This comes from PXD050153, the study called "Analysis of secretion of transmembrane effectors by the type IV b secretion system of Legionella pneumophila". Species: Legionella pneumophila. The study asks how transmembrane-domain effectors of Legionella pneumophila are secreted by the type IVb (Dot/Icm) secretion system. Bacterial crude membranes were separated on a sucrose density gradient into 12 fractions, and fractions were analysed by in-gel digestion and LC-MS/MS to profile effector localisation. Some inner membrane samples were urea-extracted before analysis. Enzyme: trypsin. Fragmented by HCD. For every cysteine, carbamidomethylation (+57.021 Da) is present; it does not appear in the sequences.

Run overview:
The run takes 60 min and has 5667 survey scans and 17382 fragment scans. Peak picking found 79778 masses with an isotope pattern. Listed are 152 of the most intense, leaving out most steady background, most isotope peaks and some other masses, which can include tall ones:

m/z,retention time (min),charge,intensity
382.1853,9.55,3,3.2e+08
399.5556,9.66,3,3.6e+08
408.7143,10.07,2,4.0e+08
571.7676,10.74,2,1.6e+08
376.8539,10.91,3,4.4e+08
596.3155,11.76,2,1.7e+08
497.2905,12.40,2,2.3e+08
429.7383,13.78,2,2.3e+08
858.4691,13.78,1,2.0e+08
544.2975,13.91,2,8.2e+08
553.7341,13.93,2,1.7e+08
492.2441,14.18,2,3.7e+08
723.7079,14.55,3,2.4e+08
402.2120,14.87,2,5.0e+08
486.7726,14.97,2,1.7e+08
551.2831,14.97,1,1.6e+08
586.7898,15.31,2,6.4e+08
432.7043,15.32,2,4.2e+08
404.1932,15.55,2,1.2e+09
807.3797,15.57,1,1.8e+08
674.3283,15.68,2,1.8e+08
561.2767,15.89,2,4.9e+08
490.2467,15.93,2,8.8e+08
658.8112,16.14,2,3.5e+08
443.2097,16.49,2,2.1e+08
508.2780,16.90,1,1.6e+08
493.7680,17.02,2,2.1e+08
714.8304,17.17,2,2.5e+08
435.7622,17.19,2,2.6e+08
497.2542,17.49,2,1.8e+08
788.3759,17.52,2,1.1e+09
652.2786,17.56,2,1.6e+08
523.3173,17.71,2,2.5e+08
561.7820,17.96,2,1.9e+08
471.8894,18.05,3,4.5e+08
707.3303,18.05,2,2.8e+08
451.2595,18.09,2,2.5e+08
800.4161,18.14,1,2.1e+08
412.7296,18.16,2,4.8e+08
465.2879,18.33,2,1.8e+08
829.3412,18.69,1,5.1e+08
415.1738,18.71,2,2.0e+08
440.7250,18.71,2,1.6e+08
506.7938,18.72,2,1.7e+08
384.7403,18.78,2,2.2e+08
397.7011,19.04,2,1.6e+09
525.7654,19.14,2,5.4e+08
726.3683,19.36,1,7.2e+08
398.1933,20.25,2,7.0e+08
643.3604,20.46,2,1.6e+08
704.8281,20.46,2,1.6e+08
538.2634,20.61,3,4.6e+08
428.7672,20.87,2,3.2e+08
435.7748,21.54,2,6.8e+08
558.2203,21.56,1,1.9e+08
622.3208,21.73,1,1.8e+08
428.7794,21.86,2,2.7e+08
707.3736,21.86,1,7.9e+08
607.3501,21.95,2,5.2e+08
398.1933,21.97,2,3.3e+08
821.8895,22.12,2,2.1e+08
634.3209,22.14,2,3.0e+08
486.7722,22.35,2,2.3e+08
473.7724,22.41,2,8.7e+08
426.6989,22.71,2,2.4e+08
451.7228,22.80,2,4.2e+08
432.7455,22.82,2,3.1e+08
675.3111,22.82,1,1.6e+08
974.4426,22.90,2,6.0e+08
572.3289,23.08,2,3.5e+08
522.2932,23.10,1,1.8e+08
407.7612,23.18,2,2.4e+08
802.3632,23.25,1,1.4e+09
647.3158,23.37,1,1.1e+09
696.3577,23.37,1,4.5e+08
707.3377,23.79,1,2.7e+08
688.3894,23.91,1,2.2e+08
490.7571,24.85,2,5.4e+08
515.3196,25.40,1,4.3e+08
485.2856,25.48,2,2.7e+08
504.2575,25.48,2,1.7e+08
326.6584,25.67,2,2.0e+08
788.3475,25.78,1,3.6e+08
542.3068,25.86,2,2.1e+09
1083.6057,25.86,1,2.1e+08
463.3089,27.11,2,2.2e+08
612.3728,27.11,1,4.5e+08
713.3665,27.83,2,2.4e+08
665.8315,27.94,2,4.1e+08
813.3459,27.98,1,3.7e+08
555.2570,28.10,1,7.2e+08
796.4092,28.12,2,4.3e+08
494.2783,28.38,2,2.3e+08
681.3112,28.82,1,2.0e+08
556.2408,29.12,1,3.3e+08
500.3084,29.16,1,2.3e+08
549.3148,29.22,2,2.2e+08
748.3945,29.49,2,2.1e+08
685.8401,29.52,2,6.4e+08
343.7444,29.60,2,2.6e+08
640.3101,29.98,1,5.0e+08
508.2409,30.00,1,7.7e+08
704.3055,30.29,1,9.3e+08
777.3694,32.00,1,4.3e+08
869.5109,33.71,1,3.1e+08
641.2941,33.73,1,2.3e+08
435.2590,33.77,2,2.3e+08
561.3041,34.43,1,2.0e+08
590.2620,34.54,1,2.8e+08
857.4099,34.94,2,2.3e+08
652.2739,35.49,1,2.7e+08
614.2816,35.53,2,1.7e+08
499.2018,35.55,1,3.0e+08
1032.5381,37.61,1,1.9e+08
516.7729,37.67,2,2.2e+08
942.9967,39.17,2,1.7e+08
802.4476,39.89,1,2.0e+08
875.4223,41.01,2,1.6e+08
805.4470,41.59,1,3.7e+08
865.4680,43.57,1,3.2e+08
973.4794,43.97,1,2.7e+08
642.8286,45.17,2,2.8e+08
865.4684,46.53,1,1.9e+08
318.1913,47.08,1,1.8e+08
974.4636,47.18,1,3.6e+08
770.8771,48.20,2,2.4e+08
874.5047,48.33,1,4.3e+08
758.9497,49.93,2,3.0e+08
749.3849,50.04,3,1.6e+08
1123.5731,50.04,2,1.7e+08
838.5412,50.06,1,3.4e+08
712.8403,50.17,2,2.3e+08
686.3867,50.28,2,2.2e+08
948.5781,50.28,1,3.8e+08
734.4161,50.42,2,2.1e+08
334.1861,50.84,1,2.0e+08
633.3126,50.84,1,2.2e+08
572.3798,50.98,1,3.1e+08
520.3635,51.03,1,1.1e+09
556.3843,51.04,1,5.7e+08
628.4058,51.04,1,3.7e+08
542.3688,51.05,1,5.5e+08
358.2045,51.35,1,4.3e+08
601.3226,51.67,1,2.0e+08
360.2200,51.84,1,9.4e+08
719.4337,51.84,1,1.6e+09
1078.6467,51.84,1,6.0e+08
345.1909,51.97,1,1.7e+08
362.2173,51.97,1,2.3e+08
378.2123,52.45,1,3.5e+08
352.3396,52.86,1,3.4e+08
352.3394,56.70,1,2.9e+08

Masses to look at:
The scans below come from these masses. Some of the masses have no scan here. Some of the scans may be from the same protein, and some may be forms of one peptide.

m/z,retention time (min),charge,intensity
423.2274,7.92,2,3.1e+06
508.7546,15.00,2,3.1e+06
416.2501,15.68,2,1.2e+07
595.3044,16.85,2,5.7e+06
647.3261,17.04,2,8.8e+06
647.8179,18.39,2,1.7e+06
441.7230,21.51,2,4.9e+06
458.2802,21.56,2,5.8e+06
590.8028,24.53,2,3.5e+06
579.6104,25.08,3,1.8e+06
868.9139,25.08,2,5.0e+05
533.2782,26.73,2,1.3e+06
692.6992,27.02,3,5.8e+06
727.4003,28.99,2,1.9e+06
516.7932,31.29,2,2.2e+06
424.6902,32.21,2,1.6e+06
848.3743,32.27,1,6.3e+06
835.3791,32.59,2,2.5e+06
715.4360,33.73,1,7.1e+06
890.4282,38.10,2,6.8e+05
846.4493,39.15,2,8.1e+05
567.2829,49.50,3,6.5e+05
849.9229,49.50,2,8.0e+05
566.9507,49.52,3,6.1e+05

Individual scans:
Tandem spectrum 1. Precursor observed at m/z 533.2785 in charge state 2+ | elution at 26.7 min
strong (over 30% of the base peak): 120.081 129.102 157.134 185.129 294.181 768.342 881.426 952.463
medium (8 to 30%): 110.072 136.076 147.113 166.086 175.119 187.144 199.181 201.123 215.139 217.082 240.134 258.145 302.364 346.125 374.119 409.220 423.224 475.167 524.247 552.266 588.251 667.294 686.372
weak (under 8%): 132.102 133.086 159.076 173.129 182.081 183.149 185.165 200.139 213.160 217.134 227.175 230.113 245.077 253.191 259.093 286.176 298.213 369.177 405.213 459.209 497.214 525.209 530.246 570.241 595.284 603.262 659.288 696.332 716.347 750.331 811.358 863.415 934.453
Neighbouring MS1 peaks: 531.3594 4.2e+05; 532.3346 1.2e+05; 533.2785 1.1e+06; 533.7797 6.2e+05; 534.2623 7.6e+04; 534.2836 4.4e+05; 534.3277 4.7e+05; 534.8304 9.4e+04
Peptide call: IAITDEEKF
Certainty: very high, 99%
Competing matches: nothing close
Protein: phosphomannomutase (JBK99_03240, A0A4Q5N765)
Assignments:
185.129,b2
157.134,a2
768.342,y6
881.426,y7
952.463,y8
294.181,y2
120.081,imm(F)
240.134,internal EK-18
475.167,internal TDEE
667.294,y5
215.139,internal IT
423.224,y3
166.086,y1
374.119,internal DEE
346.125,internal TDE
187.144,internal IT-28
217.082,internal TD
258.145,internal EK
552.266,y4
259.093,internal EE
405.213,y3-18
245.077,internal DE
298.213,b3
459.209,internal ITDE
750.331,y6-18
863.415,y7-18
934.453,y8-18
286.176,internal AIT

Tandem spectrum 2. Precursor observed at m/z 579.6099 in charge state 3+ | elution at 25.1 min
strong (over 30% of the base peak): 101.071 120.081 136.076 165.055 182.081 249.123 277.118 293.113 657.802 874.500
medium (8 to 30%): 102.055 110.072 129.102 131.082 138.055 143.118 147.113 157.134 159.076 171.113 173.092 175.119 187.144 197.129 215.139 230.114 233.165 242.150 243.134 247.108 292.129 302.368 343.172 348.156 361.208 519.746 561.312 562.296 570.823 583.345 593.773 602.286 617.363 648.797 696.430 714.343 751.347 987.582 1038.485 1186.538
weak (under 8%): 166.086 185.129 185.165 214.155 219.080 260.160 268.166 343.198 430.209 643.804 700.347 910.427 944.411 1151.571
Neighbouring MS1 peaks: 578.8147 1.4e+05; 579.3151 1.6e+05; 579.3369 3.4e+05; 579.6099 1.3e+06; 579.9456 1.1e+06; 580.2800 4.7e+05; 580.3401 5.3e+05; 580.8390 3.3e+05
Peptide call: FEATDKDHLEQIQY
Certainty: very high, 99%
Competing matches: nothing close
Protein: phosphomannomutase (JBK99_03240, A0A4Q5N765)
Assignments:
182.081,y1
120.081,imm(F)
136.076,imm(Y)
249.123,a2
277.118,b2
657.802,b11^2
101.071,imm(Q)
293.113,y2-17
292.129,y2-18
593.773,b10^2
242.150,internal QI
648.797,b11-18^2
348.156,b3
110.072,imm(H)
173.092,internal AT
243.134,internal LE
1186.538,b10
714.343,b12^2
215.139,internal LE-28
102.055,imm(E)
214.155,internal QI-28
944.411,b8

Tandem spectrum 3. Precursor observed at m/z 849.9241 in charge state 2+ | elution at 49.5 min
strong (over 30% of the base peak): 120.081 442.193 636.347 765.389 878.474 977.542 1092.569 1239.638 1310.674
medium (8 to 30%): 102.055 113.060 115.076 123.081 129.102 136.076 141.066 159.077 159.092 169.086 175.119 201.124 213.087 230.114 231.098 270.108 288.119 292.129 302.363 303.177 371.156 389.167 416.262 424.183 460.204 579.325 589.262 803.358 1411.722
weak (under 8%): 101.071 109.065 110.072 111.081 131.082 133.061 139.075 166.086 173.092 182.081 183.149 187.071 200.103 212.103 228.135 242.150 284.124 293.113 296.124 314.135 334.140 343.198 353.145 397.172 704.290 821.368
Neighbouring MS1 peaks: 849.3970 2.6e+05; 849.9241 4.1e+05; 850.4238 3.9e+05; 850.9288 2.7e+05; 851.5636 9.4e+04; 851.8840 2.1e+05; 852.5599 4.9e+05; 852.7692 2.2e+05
Peptide call: GTETAFDVIEGYIQR
Certainty: very high, 99%
Competing matches: nothing close
Protein: phosphomannomutase (JBK99_03240, A0A4Q5N765)
Assignments:
1239.638,y10
878.474,y7
1092.569,y9
636.347,y5
765.389,y6
977.542,y8
1310.674,y11
442.193,b5-18
120.081,imm(F)
270.108,b3-18
416.262,y3
159.077,b2
136.076,imm(Y)
175.119,y1
303.177,y2
371.156,b4-18
141.066,b2-18
589.262,b6-18
579.325,y4
213.087,internal TE-18
1411.722,y12
102.055,imm(E)
389.167,b4
460.204,b5
231.098,internal TE
803.358,b8-18
288.119,b3
242.150,internal IQ
173.092,internal TA
187.071,internal EG
131.082,a2
704.290,b7-18
101.071,imm(Q)
821.368,b8
334.140,internal AFD

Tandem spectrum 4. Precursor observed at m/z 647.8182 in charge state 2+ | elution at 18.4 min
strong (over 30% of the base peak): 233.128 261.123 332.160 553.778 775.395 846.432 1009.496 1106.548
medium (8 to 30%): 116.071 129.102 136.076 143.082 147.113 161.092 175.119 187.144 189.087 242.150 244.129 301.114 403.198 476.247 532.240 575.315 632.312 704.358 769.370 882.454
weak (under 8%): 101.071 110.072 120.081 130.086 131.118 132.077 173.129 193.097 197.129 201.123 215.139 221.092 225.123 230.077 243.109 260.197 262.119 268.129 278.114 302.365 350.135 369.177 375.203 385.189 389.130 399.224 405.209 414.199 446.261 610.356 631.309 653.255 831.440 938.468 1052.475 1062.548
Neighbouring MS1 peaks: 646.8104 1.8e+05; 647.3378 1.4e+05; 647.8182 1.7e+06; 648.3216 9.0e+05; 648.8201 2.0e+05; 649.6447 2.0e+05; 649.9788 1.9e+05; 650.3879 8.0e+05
Peptide call: STPYAAQ[Deamidated]VATER
Certainty: very high, 99%
Competing matches: nothing close
Protein: Small ribosomal subunit protein uS11 (rpsK, Q5ZYM0)
Assignments:
846.432,y8
233.128,internal PY-28
775.395,y7
553.778,y10^2
261.123,internal PY
1009.496,y9
1106.548,y10
332.160,internal PYA
704.358,y6
575.315,y5
476.247,y4
161.092,a2
136.076,imm(Y)
175.119,y1
143.082,internal AA
189.087,b2
403.198,internal PYAA
532.240,internal PYAAQ[Deamidated]
405.209,y3
268.129,b3-18
631.309,internal PYAAQ[Deamidated]V

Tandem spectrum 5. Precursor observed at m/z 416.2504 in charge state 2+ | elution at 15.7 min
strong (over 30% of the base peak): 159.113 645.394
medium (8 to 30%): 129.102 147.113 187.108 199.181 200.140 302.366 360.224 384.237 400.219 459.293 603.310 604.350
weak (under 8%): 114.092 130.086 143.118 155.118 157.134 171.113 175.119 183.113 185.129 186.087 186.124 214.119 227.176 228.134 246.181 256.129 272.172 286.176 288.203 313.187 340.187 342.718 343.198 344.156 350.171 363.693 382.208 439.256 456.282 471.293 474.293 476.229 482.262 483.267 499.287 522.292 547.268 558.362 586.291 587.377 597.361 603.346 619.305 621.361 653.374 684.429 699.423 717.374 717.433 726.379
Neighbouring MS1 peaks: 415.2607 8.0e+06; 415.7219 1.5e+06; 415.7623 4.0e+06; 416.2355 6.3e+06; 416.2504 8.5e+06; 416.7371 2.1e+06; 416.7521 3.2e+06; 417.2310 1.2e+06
Peptide call: SVSVVNVK
Certainty: high, 95%
Competing matches: nothing close
Protein: Large ribosomal subunit protein uL23 (rplW, Q5ZYP1)
Assignments:
159.113,a2
645.394,y6
187.108,b2
147.113,y1
459.293,y4
129.102,y1-18
360.224,y3
400.219,internal SVVN
130.086,y1-17
246.181,y2
214.119,internal VN
558.362,y5
343.198,y3-17
286.176,internal VSV
256.129,b3-18
186.124,internal VN-28
313.187,internal VVN

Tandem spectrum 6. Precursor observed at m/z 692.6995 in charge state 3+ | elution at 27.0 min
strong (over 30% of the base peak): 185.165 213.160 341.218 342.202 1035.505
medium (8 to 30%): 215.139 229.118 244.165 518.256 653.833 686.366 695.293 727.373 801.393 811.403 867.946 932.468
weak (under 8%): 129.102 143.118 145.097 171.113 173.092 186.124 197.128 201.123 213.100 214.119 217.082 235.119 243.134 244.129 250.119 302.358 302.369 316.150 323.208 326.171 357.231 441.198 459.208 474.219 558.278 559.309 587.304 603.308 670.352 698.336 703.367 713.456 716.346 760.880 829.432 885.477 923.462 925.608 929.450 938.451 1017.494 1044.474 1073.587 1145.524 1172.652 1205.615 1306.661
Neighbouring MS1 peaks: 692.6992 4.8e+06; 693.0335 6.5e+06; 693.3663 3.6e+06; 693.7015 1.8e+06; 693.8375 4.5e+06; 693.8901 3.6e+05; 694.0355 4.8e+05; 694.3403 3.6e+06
Peptide call: IVEITDVTGIPHN[Deamidated]GCKPPK
Certainty: very high, 99%
Competing matches: nothing close
Protein: Small ribosomal subunit protein uS11 (rpsK, Q5ZYM0)
Assignments:
185.165,a2
213.160,b2
1035.505,y9
341.218,y3
342.202,b3
801.393,y7
695.293,internal PHN[Deamidated]GCK
811.403,y15^2
518.256,y9^2
686.366,y6
215.139,internal IT
932.468,y17^2
653.833,y12^2
229.118,internal VE
867.946,y16^2
244.165,y2
760.880,y14^2
1306.661,y12
703.367,y13^2
243.134,internal EI
235.119,internal PH
923.462,y17-18^2
1205.615,y11
201.123,internal VT
197.128,internal IT-18
217.082,internal TD
459.208,internal EITD
316.150,internal TDV
171.113,y3^2
603.308,y11^2
938.451,y8
323.208,y3-18
129.102,y1-18

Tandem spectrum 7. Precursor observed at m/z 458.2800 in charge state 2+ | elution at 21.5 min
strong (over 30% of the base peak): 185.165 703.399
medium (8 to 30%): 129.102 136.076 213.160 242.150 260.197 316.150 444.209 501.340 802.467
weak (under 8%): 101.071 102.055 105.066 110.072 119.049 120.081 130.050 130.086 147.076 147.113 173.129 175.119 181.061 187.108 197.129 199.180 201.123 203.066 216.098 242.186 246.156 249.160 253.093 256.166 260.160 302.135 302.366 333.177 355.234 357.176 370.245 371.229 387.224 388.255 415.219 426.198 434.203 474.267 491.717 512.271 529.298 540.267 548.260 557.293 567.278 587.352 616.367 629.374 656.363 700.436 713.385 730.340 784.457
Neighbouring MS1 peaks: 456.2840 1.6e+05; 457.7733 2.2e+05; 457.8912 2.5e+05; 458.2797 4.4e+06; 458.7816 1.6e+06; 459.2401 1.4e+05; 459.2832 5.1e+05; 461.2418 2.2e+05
Peptide call: IVSDIQLK
Certainty: very high, 99%
Competing matches: nothing close
Protein: phosphomannomutase (JBK99_03240, A0A4Q5N765)
Assignments:
185.165,a2
703.399,y6
213.160,b2
802.467,y7
501.340,y4
444.209,internal SDIQ
242.150,internal IQ
260.197,y2
129.102,y1-18
316.150,internal SDI
371.229,y3-17
147.113,y1
388.255,y3
616.367,y5
370.245,y3-18
130.086,y1-17
101.071,imm(Q)
784.457,y7-18
656.363,b6
355.234,internal IQL
203.066,internal SD
357.176,internal DIQ
302.135,internal VSD
242.186,y2-18
387.224,a4
187.108,internal VS
415.219,b4

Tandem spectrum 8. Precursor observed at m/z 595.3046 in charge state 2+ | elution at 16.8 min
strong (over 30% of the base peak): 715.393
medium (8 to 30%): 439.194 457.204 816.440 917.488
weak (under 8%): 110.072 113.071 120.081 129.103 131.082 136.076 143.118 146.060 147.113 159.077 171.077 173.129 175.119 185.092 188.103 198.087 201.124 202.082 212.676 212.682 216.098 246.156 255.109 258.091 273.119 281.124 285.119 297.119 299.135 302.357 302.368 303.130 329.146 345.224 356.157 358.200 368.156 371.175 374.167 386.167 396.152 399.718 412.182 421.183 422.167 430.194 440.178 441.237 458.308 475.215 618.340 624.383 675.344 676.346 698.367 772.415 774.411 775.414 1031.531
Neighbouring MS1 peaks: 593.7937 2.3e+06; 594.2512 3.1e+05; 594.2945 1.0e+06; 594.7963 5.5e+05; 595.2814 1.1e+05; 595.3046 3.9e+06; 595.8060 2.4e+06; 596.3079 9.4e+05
Peptide call: ASNTTPCLVAR
Certainty: very high, 99%
Competing matches: nothing close
Protein: phosphomannomutase (JBK99_03240, A0A4Q5N765)
Assignments:
715.393,y6
816.440,y7
917.488,y8
457.204,b5-18
216.098,internal NT
358.200,y6^2
356.157,b4-18
175.119,y1
159.077,b2
246.156,y2
285.119,internal SNT-18
198.087,internal NT-18
1031.531,y9
374.167,b4
131.082,a2
618.340,y5
345.224,y3
202.082,internal SN
188.103,internal NT-28
255.109,b3-18
371.175,internal PCL
273.119,b3
698.367,y6-17
303.130,internal SNT
458.308,y4
258.091,internal PC
399.718,y7-18^2
475.215,b5

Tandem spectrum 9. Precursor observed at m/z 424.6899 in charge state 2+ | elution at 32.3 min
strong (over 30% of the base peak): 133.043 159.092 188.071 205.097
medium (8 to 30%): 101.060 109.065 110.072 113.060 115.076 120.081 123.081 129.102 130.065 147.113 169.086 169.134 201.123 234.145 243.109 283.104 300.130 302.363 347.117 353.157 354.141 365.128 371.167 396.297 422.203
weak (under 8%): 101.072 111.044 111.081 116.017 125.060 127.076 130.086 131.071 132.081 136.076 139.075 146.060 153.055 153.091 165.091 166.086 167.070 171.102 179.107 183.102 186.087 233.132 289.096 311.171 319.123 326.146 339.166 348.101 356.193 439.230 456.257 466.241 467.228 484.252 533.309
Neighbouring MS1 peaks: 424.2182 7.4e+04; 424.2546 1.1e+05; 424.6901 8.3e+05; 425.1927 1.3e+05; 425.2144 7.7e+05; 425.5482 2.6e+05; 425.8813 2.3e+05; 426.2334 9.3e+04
Peptide call: QGNALCW
Certainty: very high, 98%
Competing matches: nothing close
Protein: Small ribosomal subunit protein uS11 (rpsK, Q5ZYM0)
Assignments:
159.092,imm(W)
133.043,imm(C(cam))
205.097,y1
354.141,b4-17
283.104,b3-17
371.167,b4
365.128,y2
347.117,y2-18
353.157,b4-18
243.109,internal GNA
300.130,b3
466.241,b5-18
484.252,b5
467.228,b5-17
456.257,a5
356.193,internal GNAL
101.072,a1
186.087,b2

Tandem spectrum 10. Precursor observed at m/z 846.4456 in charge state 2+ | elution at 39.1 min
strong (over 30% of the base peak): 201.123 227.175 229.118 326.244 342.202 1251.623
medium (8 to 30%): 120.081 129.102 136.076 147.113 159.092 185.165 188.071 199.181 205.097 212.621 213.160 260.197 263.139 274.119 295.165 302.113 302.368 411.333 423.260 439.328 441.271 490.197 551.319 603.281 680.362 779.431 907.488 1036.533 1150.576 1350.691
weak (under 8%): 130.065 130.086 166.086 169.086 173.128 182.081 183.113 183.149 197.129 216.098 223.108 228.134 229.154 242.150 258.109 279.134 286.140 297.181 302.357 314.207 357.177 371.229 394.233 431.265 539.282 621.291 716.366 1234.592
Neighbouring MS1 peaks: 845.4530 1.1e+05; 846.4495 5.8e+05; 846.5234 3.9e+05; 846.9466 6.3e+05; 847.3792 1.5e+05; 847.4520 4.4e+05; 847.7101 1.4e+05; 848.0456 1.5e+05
Peptide call: DIIVTNEQVEQYLK
Certainty: very high, 99%
Competing matches: nothing close
Protein: Chaperone SurA (surA, Q5ZYR3)
Assignments:
229.118,b2
342.202,b3
201.123,a2
326.244,internal IIV
1251.623,y10
227.175,internal II
213.160,internal IV
1350.691,y11
185.165,internal IV-28
147.113,y1
680.362,y5
1150.576,y9
199.181,internal II-28
136.076,imm(Y)
779.431,y6
551.319,y4
423.260,y3
260.197,y2
907.488,y7
1036.533,y8
129.102,y1-18
441.271,b4
314.207,a3
216.098,internal TN
130.086,y1-17
228.134,internal QV
258.109,internal EQ
1234.592,y10-17
357.177,internal EQV

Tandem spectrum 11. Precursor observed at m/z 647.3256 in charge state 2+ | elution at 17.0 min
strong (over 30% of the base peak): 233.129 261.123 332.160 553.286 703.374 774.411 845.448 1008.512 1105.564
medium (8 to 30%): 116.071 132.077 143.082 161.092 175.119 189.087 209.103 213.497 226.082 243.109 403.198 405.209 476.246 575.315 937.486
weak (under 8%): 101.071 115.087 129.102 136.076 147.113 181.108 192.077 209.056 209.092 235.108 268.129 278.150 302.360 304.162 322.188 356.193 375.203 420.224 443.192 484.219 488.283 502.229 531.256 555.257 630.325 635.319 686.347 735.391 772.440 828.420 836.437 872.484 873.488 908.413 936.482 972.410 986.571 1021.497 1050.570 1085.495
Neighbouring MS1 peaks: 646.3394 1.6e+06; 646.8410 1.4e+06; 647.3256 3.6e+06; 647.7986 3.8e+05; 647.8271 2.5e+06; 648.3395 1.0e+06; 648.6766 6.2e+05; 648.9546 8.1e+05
Relative to scan 4, the neutral mass is about 0.99 Da lighter. Recurring here: that scan's b2, y1, y3, y4 and y5. Shifted by that mass: that scan's y6 to 703.374, y7 to 774.411, y8 to 845.448, y9 to 1008.512, y10 to 1105.564.
Peptide call: STPYAAQVATER
Certainty: very high, 99%
Competing matches: nothing close
Protein: Small ribosomal subunit protein uS11 (rpsK, Q5ZYM0)
Assignments:
845.448,y8
233.129,internal PY-28
774.411,y7
553.286,y10^2
261.123,internal PY
1105.564,y10
1008.512,y9
703.374,y6
332.160,internal PYA
575.315,y5
476.246,y4
161.092,a2
403.198,internal PYAA
143.082,internal AA
189.087,b2
175.119,y1
405.209,y3
268.129,b3-18
531.256,internal PYAAQ
136.076,imm(Y)
630.325,internal PYAAQV
686.347,y6-17
502.229,b5-18
304.162,y2
828.420,y8-17
235.108,internal YA
115.087,internal AA-28
101.071,imm(Q)

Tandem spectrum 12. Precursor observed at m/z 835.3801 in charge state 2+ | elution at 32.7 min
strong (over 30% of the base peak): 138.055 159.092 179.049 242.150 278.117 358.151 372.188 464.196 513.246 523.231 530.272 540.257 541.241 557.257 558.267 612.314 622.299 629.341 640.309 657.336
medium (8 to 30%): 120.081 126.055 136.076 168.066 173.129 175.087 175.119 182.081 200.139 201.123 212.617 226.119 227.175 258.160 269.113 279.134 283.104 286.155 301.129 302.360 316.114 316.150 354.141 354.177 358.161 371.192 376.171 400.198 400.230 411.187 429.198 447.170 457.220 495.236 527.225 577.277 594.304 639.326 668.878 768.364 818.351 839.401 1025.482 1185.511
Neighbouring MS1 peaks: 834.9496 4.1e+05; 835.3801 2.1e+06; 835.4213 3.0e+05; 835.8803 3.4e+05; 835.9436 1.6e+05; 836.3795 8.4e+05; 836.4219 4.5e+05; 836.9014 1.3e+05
Peptide call: QGNALCWATSGGSGFR isolated at M+1
Certainty: low, 55%
Competing matches: QGN[Deamidated]ALCWATSGGSGFR [very low, 5%]
Protein: Small ribosomal subunit protein uS11 (rpsK, Q5ZYM0), if the peptide is right
Assignments under the best match:
513.246,y10^2
159.092,imm(W)
1185.511,y11
376.171,y8-17^2
120.081,imm(F)
1025.482,y10
354.141,b4-17
839.401,y9
768.364,y8
283.104,b3-17
175.119,y1

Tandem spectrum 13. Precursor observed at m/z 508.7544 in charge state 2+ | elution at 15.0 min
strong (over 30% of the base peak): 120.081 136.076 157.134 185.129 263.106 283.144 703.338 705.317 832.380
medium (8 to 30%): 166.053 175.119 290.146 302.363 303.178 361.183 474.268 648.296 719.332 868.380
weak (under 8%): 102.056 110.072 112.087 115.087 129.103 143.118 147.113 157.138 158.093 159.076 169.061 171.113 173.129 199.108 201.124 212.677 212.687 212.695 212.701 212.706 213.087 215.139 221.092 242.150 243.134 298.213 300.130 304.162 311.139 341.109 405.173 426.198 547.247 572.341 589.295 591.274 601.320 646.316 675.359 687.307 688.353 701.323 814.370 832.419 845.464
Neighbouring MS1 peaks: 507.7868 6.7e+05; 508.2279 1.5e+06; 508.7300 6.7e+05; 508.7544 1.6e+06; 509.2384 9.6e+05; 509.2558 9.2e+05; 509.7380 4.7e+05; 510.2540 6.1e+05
Peptide call: ALEGGDLGER
Certainty: very high, 99%
Competing matches: nothing close
Protein: Chaperone SurA (surA, Q5ZYR3)
Assignments:
157.134,a2
185.129,b2
832.380,y8
703.338,y7
175.119,y1
474.268,y4
361.183,y3
814.370,y8-18
646.316,y6
102.056,imm(E)
589.295,y5
304.162,y2
158.093,y1-17
112.087,imm(R-17)

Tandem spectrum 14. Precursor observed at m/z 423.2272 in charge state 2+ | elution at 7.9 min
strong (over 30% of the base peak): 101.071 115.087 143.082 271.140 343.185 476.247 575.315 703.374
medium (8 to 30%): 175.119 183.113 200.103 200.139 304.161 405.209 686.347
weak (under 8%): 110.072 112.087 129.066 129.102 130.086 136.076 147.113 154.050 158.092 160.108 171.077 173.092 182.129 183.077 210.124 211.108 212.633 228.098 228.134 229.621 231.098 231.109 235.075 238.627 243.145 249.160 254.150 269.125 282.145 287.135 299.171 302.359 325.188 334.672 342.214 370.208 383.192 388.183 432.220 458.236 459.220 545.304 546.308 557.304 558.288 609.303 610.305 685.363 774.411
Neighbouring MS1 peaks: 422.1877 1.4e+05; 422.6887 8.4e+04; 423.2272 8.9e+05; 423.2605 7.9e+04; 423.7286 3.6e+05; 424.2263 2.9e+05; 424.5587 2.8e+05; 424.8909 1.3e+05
Against scan 11, the neutral mass is about 448.20 Da lighter. Shared peaks include that scan's y1, y2, y3, y4, y5, y6 and y7.
Peptide call: AAQVATER
Certainty: very high, 99%
Competing matches: nothing close
Protein: Small ribosomal subunit protein uS11 (rpsK, Q5ZYM0)
Assignments:
476.247,y4
575.315,y5
101.071,imm(Q)
143.082,b2
115.087,a2
343.185,y6-18^2
703.374,y6
271.140,b3
405.209,y3
686.347,y6-17
175.119,y1
200.103,internal AQ
304.161,y2
200.139,internal QV-28
458.236,y4-18
685.363,y6-18
228.134,internal QV
774.411,y7
238.627,y4^2
370.208,b4
243.145,a3
388.183,y3-17
287.135,y2-17
299.171,internal AQV
557.304,y5-18
459.220,y4-17
342.214,a4
558.288,y5-17
231.098,internal TE
229.621,y4-18^2
158.092,y1-17
112.087,imm(R-17)
173.092,internal AT

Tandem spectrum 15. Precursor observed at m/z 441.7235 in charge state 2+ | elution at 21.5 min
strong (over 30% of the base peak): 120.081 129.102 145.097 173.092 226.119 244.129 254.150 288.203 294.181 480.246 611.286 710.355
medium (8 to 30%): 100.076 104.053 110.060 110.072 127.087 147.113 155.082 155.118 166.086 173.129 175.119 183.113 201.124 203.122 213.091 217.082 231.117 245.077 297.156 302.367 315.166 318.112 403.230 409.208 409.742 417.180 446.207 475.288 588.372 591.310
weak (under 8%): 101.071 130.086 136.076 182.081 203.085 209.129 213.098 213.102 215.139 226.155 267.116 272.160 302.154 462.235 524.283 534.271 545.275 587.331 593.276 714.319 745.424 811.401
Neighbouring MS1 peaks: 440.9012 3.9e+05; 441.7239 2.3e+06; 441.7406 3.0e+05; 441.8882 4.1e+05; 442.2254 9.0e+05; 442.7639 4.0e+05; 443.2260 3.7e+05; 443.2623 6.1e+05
Peptide call: ATVMADKF
Certainty: very high, 99%
Competing matches: nothing close
Protein: Large ribosomal subunit protein uL23 (rplW, Q5ZYP1)
Assignments:
611.286,y5
145.097,a2
173.092,b2
480.246,y4
254.150,b3-18
244.129,internal DK
120.081,imm(F)
294.181,y2
710.355,y6
173.129,internal TV-28
203.122,internal VM-28
409.208,y3
155.082,b2-18
231.117,internal VM
315.166,internal ADK
318.112,internal MAD
201.124,internal TV
104.053,imm(M)
183.113,internal TV-18
417.180,internal VMAD
446.207,internal MADK
166.086,y1
272.160,b3
462.235,y4-18
593.276,y5-18
203.085,internal MA
302.154,internal VMA
811.401,y7

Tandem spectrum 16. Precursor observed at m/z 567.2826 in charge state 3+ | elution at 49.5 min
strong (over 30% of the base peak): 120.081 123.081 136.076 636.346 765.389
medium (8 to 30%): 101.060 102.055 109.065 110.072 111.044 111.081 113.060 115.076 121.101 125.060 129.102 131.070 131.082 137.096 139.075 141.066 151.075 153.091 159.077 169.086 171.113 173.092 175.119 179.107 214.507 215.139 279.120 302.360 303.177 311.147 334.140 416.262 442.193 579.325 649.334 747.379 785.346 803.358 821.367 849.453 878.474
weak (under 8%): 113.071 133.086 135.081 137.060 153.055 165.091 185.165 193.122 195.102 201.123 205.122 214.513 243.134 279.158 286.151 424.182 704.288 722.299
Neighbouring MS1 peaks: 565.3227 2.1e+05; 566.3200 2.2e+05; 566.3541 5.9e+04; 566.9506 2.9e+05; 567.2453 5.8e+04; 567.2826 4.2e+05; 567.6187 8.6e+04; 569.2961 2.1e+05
Peptide call: GTETAFDVIEGYIQR isolated at M+1
Certainty: very high, 99%
Competing matches: nothing close
Protein: phosphomannomutase (JBK99_03240, A0A4Q5N765)
Assignments:
765.389,y6
636.346,y5
120.081,imm(F)
136.076,imm(Y)
416.262,y3
878.474,y7
175.119,y1
102.055,imm(E)
303.177,y2
803.358,b8-18
159.077,b2
579.325,y4
141.066,b2-18
442.193,b5-18
747.379,y6-18
131.082,a2
821.367,b8
334.140,internal AFD
215.139,internal IE-28
173.092,internal TA
243.134,internal IE
704.288,b7-18
722.299,b7
286.151,y2-17

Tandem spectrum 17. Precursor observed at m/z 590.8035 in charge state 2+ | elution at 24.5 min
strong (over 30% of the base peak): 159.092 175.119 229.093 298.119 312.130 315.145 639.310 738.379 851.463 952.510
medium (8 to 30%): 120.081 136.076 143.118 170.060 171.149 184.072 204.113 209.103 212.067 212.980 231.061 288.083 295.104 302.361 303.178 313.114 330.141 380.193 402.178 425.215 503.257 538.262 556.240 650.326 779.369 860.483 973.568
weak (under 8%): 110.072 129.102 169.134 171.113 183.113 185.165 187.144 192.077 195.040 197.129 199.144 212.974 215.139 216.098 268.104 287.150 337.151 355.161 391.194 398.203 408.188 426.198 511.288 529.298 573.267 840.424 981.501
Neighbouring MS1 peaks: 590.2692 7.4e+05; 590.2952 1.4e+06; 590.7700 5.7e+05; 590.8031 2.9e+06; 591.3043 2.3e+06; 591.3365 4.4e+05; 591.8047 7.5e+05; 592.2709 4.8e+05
Peptide call: NNTIVTFTDR
Certainty: very high, 99%
Competing matches: nothing close
Protein: Small ribosomal subunit protein uS11 (rpsK, Q5ZYM0)
Assignments:
738.379,y6
639.310,y5
229.093,b2
851.463,y7
312.130,b3-18
175.119,y1
952.510,y8
212.067,b2-17
330.141,b3
538.262,y4
120.081,imm(F)
313.114,b3-17
425.215,b4-18
391.194,y3
197.129,internal TI-18
216.098,internal NT
187.144,internal TI-28
215.139,internal TI
426.198,b4-17

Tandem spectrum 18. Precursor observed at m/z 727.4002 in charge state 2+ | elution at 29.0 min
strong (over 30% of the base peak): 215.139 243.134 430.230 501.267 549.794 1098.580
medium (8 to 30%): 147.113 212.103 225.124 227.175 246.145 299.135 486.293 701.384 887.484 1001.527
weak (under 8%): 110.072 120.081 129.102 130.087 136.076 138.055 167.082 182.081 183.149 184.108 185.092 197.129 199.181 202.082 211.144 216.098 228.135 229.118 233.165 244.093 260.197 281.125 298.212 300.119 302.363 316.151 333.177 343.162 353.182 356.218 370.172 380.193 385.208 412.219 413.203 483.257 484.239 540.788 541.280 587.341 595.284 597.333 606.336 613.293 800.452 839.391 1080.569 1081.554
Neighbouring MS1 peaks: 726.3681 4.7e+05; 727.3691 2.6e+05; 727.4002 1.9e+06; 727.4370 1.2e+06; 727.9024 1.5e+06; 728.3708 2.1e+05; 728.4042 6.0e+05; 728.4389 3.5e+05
Peptide call: ELIPNSVNTPEIK
Certainty: very high, 99%
Competing matches: nothing close
Protein: phosphomannomutase (JBK99_03240, A0A4Q5N765)
Assignments:
243.134,b2
1098.580,y10
501.267,y9^2
549.794,y10^2
215.139,a2
486.293,y4
299.135,internal PNS
887.484,y8
212.103,internal PN
701.384,y6
225.124,b2-18
1001.527,y9
227.175,internal LI
147.113,y1
412.219,internal IPNS
260.197,y2
541.280,y10-17^2
800.452,y7
540.788,y10-18^2
129.102,y1-18
587.341,y5
606.336,y11^2
199.181,internal LI-28
1081.554,y10-17
281.125,internal PNS-18
216.098,internal NT
356.218,b3
597.333,y11-18^2
1080.569,y10-18
211.144,internal IP
183.149,internal IP-28
130.087,y1-17
202.082,internal NS
184.108,internal PN-28
613.293,internal PNSVNT

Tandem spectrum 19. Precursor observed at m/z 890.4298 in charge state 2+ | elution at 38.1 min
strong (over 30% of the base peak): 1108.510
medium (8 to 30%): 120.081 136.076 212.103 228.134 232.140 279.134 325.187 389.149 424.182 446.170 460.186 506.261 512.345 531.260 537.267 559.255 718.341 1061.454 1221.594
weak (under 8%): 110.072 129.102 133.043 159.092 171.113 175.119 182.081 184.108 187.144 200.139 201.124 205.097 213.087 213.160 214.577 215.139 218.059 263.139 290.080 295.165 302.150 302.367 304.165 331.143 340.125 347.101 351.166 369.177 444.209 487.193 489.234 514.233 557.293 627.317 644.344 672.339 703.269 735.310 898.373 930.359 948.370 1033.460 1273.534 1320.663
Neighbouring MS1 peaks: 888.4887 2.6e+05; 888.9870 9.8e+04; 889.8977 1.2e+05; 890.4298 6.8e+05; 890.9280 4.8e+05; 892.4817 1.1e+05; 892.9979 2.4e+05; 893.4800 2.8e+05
Peptide call: LGCEVIPLYCEVDGR
Certainty: very high, 99%
Competing matches: nothing close
Protein: phosphomannomutase (JBK99_03240, A0A4Q5N765)
Assignments:
1108.510,y9
559.255,b5
1221.594,y10
232.140,y2
531.260,a5
446.170,internal GCEV
136.076,imm(Y)
389.149,internal CEV
460.186,b4
331.143,b3
347.101,internal GCE
133.043,imm(C(cam))
644.344,a6
1320.663,y11
898.373,y7
672.339,b6
735.310,y6
175.119,y1
171.113,b2

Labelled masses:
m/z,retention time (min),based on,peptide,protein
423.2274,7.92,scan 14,AAQVATER,rpsK
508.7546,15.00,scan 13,ALEGGDLGER,surA
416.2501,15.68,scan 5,SVSVVNVK,rplW
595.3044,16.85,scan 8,ASNTTPCLVAR,phosphomannomutase (A0A4Q5N765)
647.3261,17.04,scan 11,STPYAAQVATER,rpsK
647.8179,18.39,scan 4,STPYAAQ[Deamidated]VATER,rpsK
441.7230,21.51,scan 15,ATVMADKF,rplW
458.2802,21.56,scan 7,IVSDIQLK,phosphomannomutase (A0A4Q5N765)
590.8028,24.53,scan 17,NNTIVTFTDR,rpsK
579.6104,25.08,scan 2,FEATDKDHLEQIQY,phosphomannomutase (A0A4Q5N765)
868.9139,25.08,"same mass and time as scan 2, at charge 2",FEATDKDHLEQIQY,phosphomannomutase (A0A4Q5N765)
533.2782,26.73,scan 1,IAITDEEKF,phosphomannomutase (A0A4Q5N765)
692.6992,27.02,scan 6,IVEITDVTGIPHN[Deamidated]GCKPPK,rpsK
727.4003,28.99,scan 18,ELIPNSVNTPEIK,phosphomannomutase (A0A4Q5N765)
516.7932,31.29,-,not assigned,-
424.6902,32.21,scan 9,QGNALCW,rpsK
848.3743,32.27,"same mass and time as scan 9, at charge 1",QGNALCW,rpsK
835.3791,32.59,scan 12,QGNALCWATSGGSGFR isolated at M+1 (uncertain),"rpsK, if the peptide is right"
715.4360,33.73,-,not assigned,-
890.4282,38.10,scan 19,LGCEVIPLYCEVDGR,phosphomannomutase (A0A4Q5N765)
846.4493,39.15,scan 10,DIIVTNEQVEQYLK,surA
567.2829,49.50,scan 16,GTETAFDVIEGYIQR isolated at M+1,phosphomannomutase (A0A4Q5N765)
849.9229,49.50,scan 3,GTETAFDVIEGYIQR,phosphomannomutase (A0A4Q5N765)
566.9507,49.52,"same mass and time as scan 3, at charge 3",GTETAFDVIEGYIQR,phosphomannomutase (A0A4Q5N765)

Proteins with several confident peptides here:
- Scans 1, 2, 3, 7, 8, 16, 18 and 19: 7 peptides of phosphomannomutase (JBK99_03240, A0A4Q5N765). These scans cover residues 147-169, 194-208, 364-385 and 421-445 of its 462 residues.
- Scans 4, 6, 9, 11, 14 and 17: 5 peptides of Small ribosomal subunit protein uS11 (rpsK, Q5ZYM0). These scans cover residues 31-47, 61-72 and 110-128 of its 132 residues. Scan 12 may belong here too.
- Scans 5 and 15: 2 peptides of Large ribosomal subunit protein uL23 (rplW, Q5ZYP1). These scans cover residues 19-26 and 56-63 of its 98 residues.
- Scans 10 and 13: 2 peptides of Chaperone SurA (surA, Q5ZYR3). These scans cover residues 148-161 and 224-233 of its 429 residues.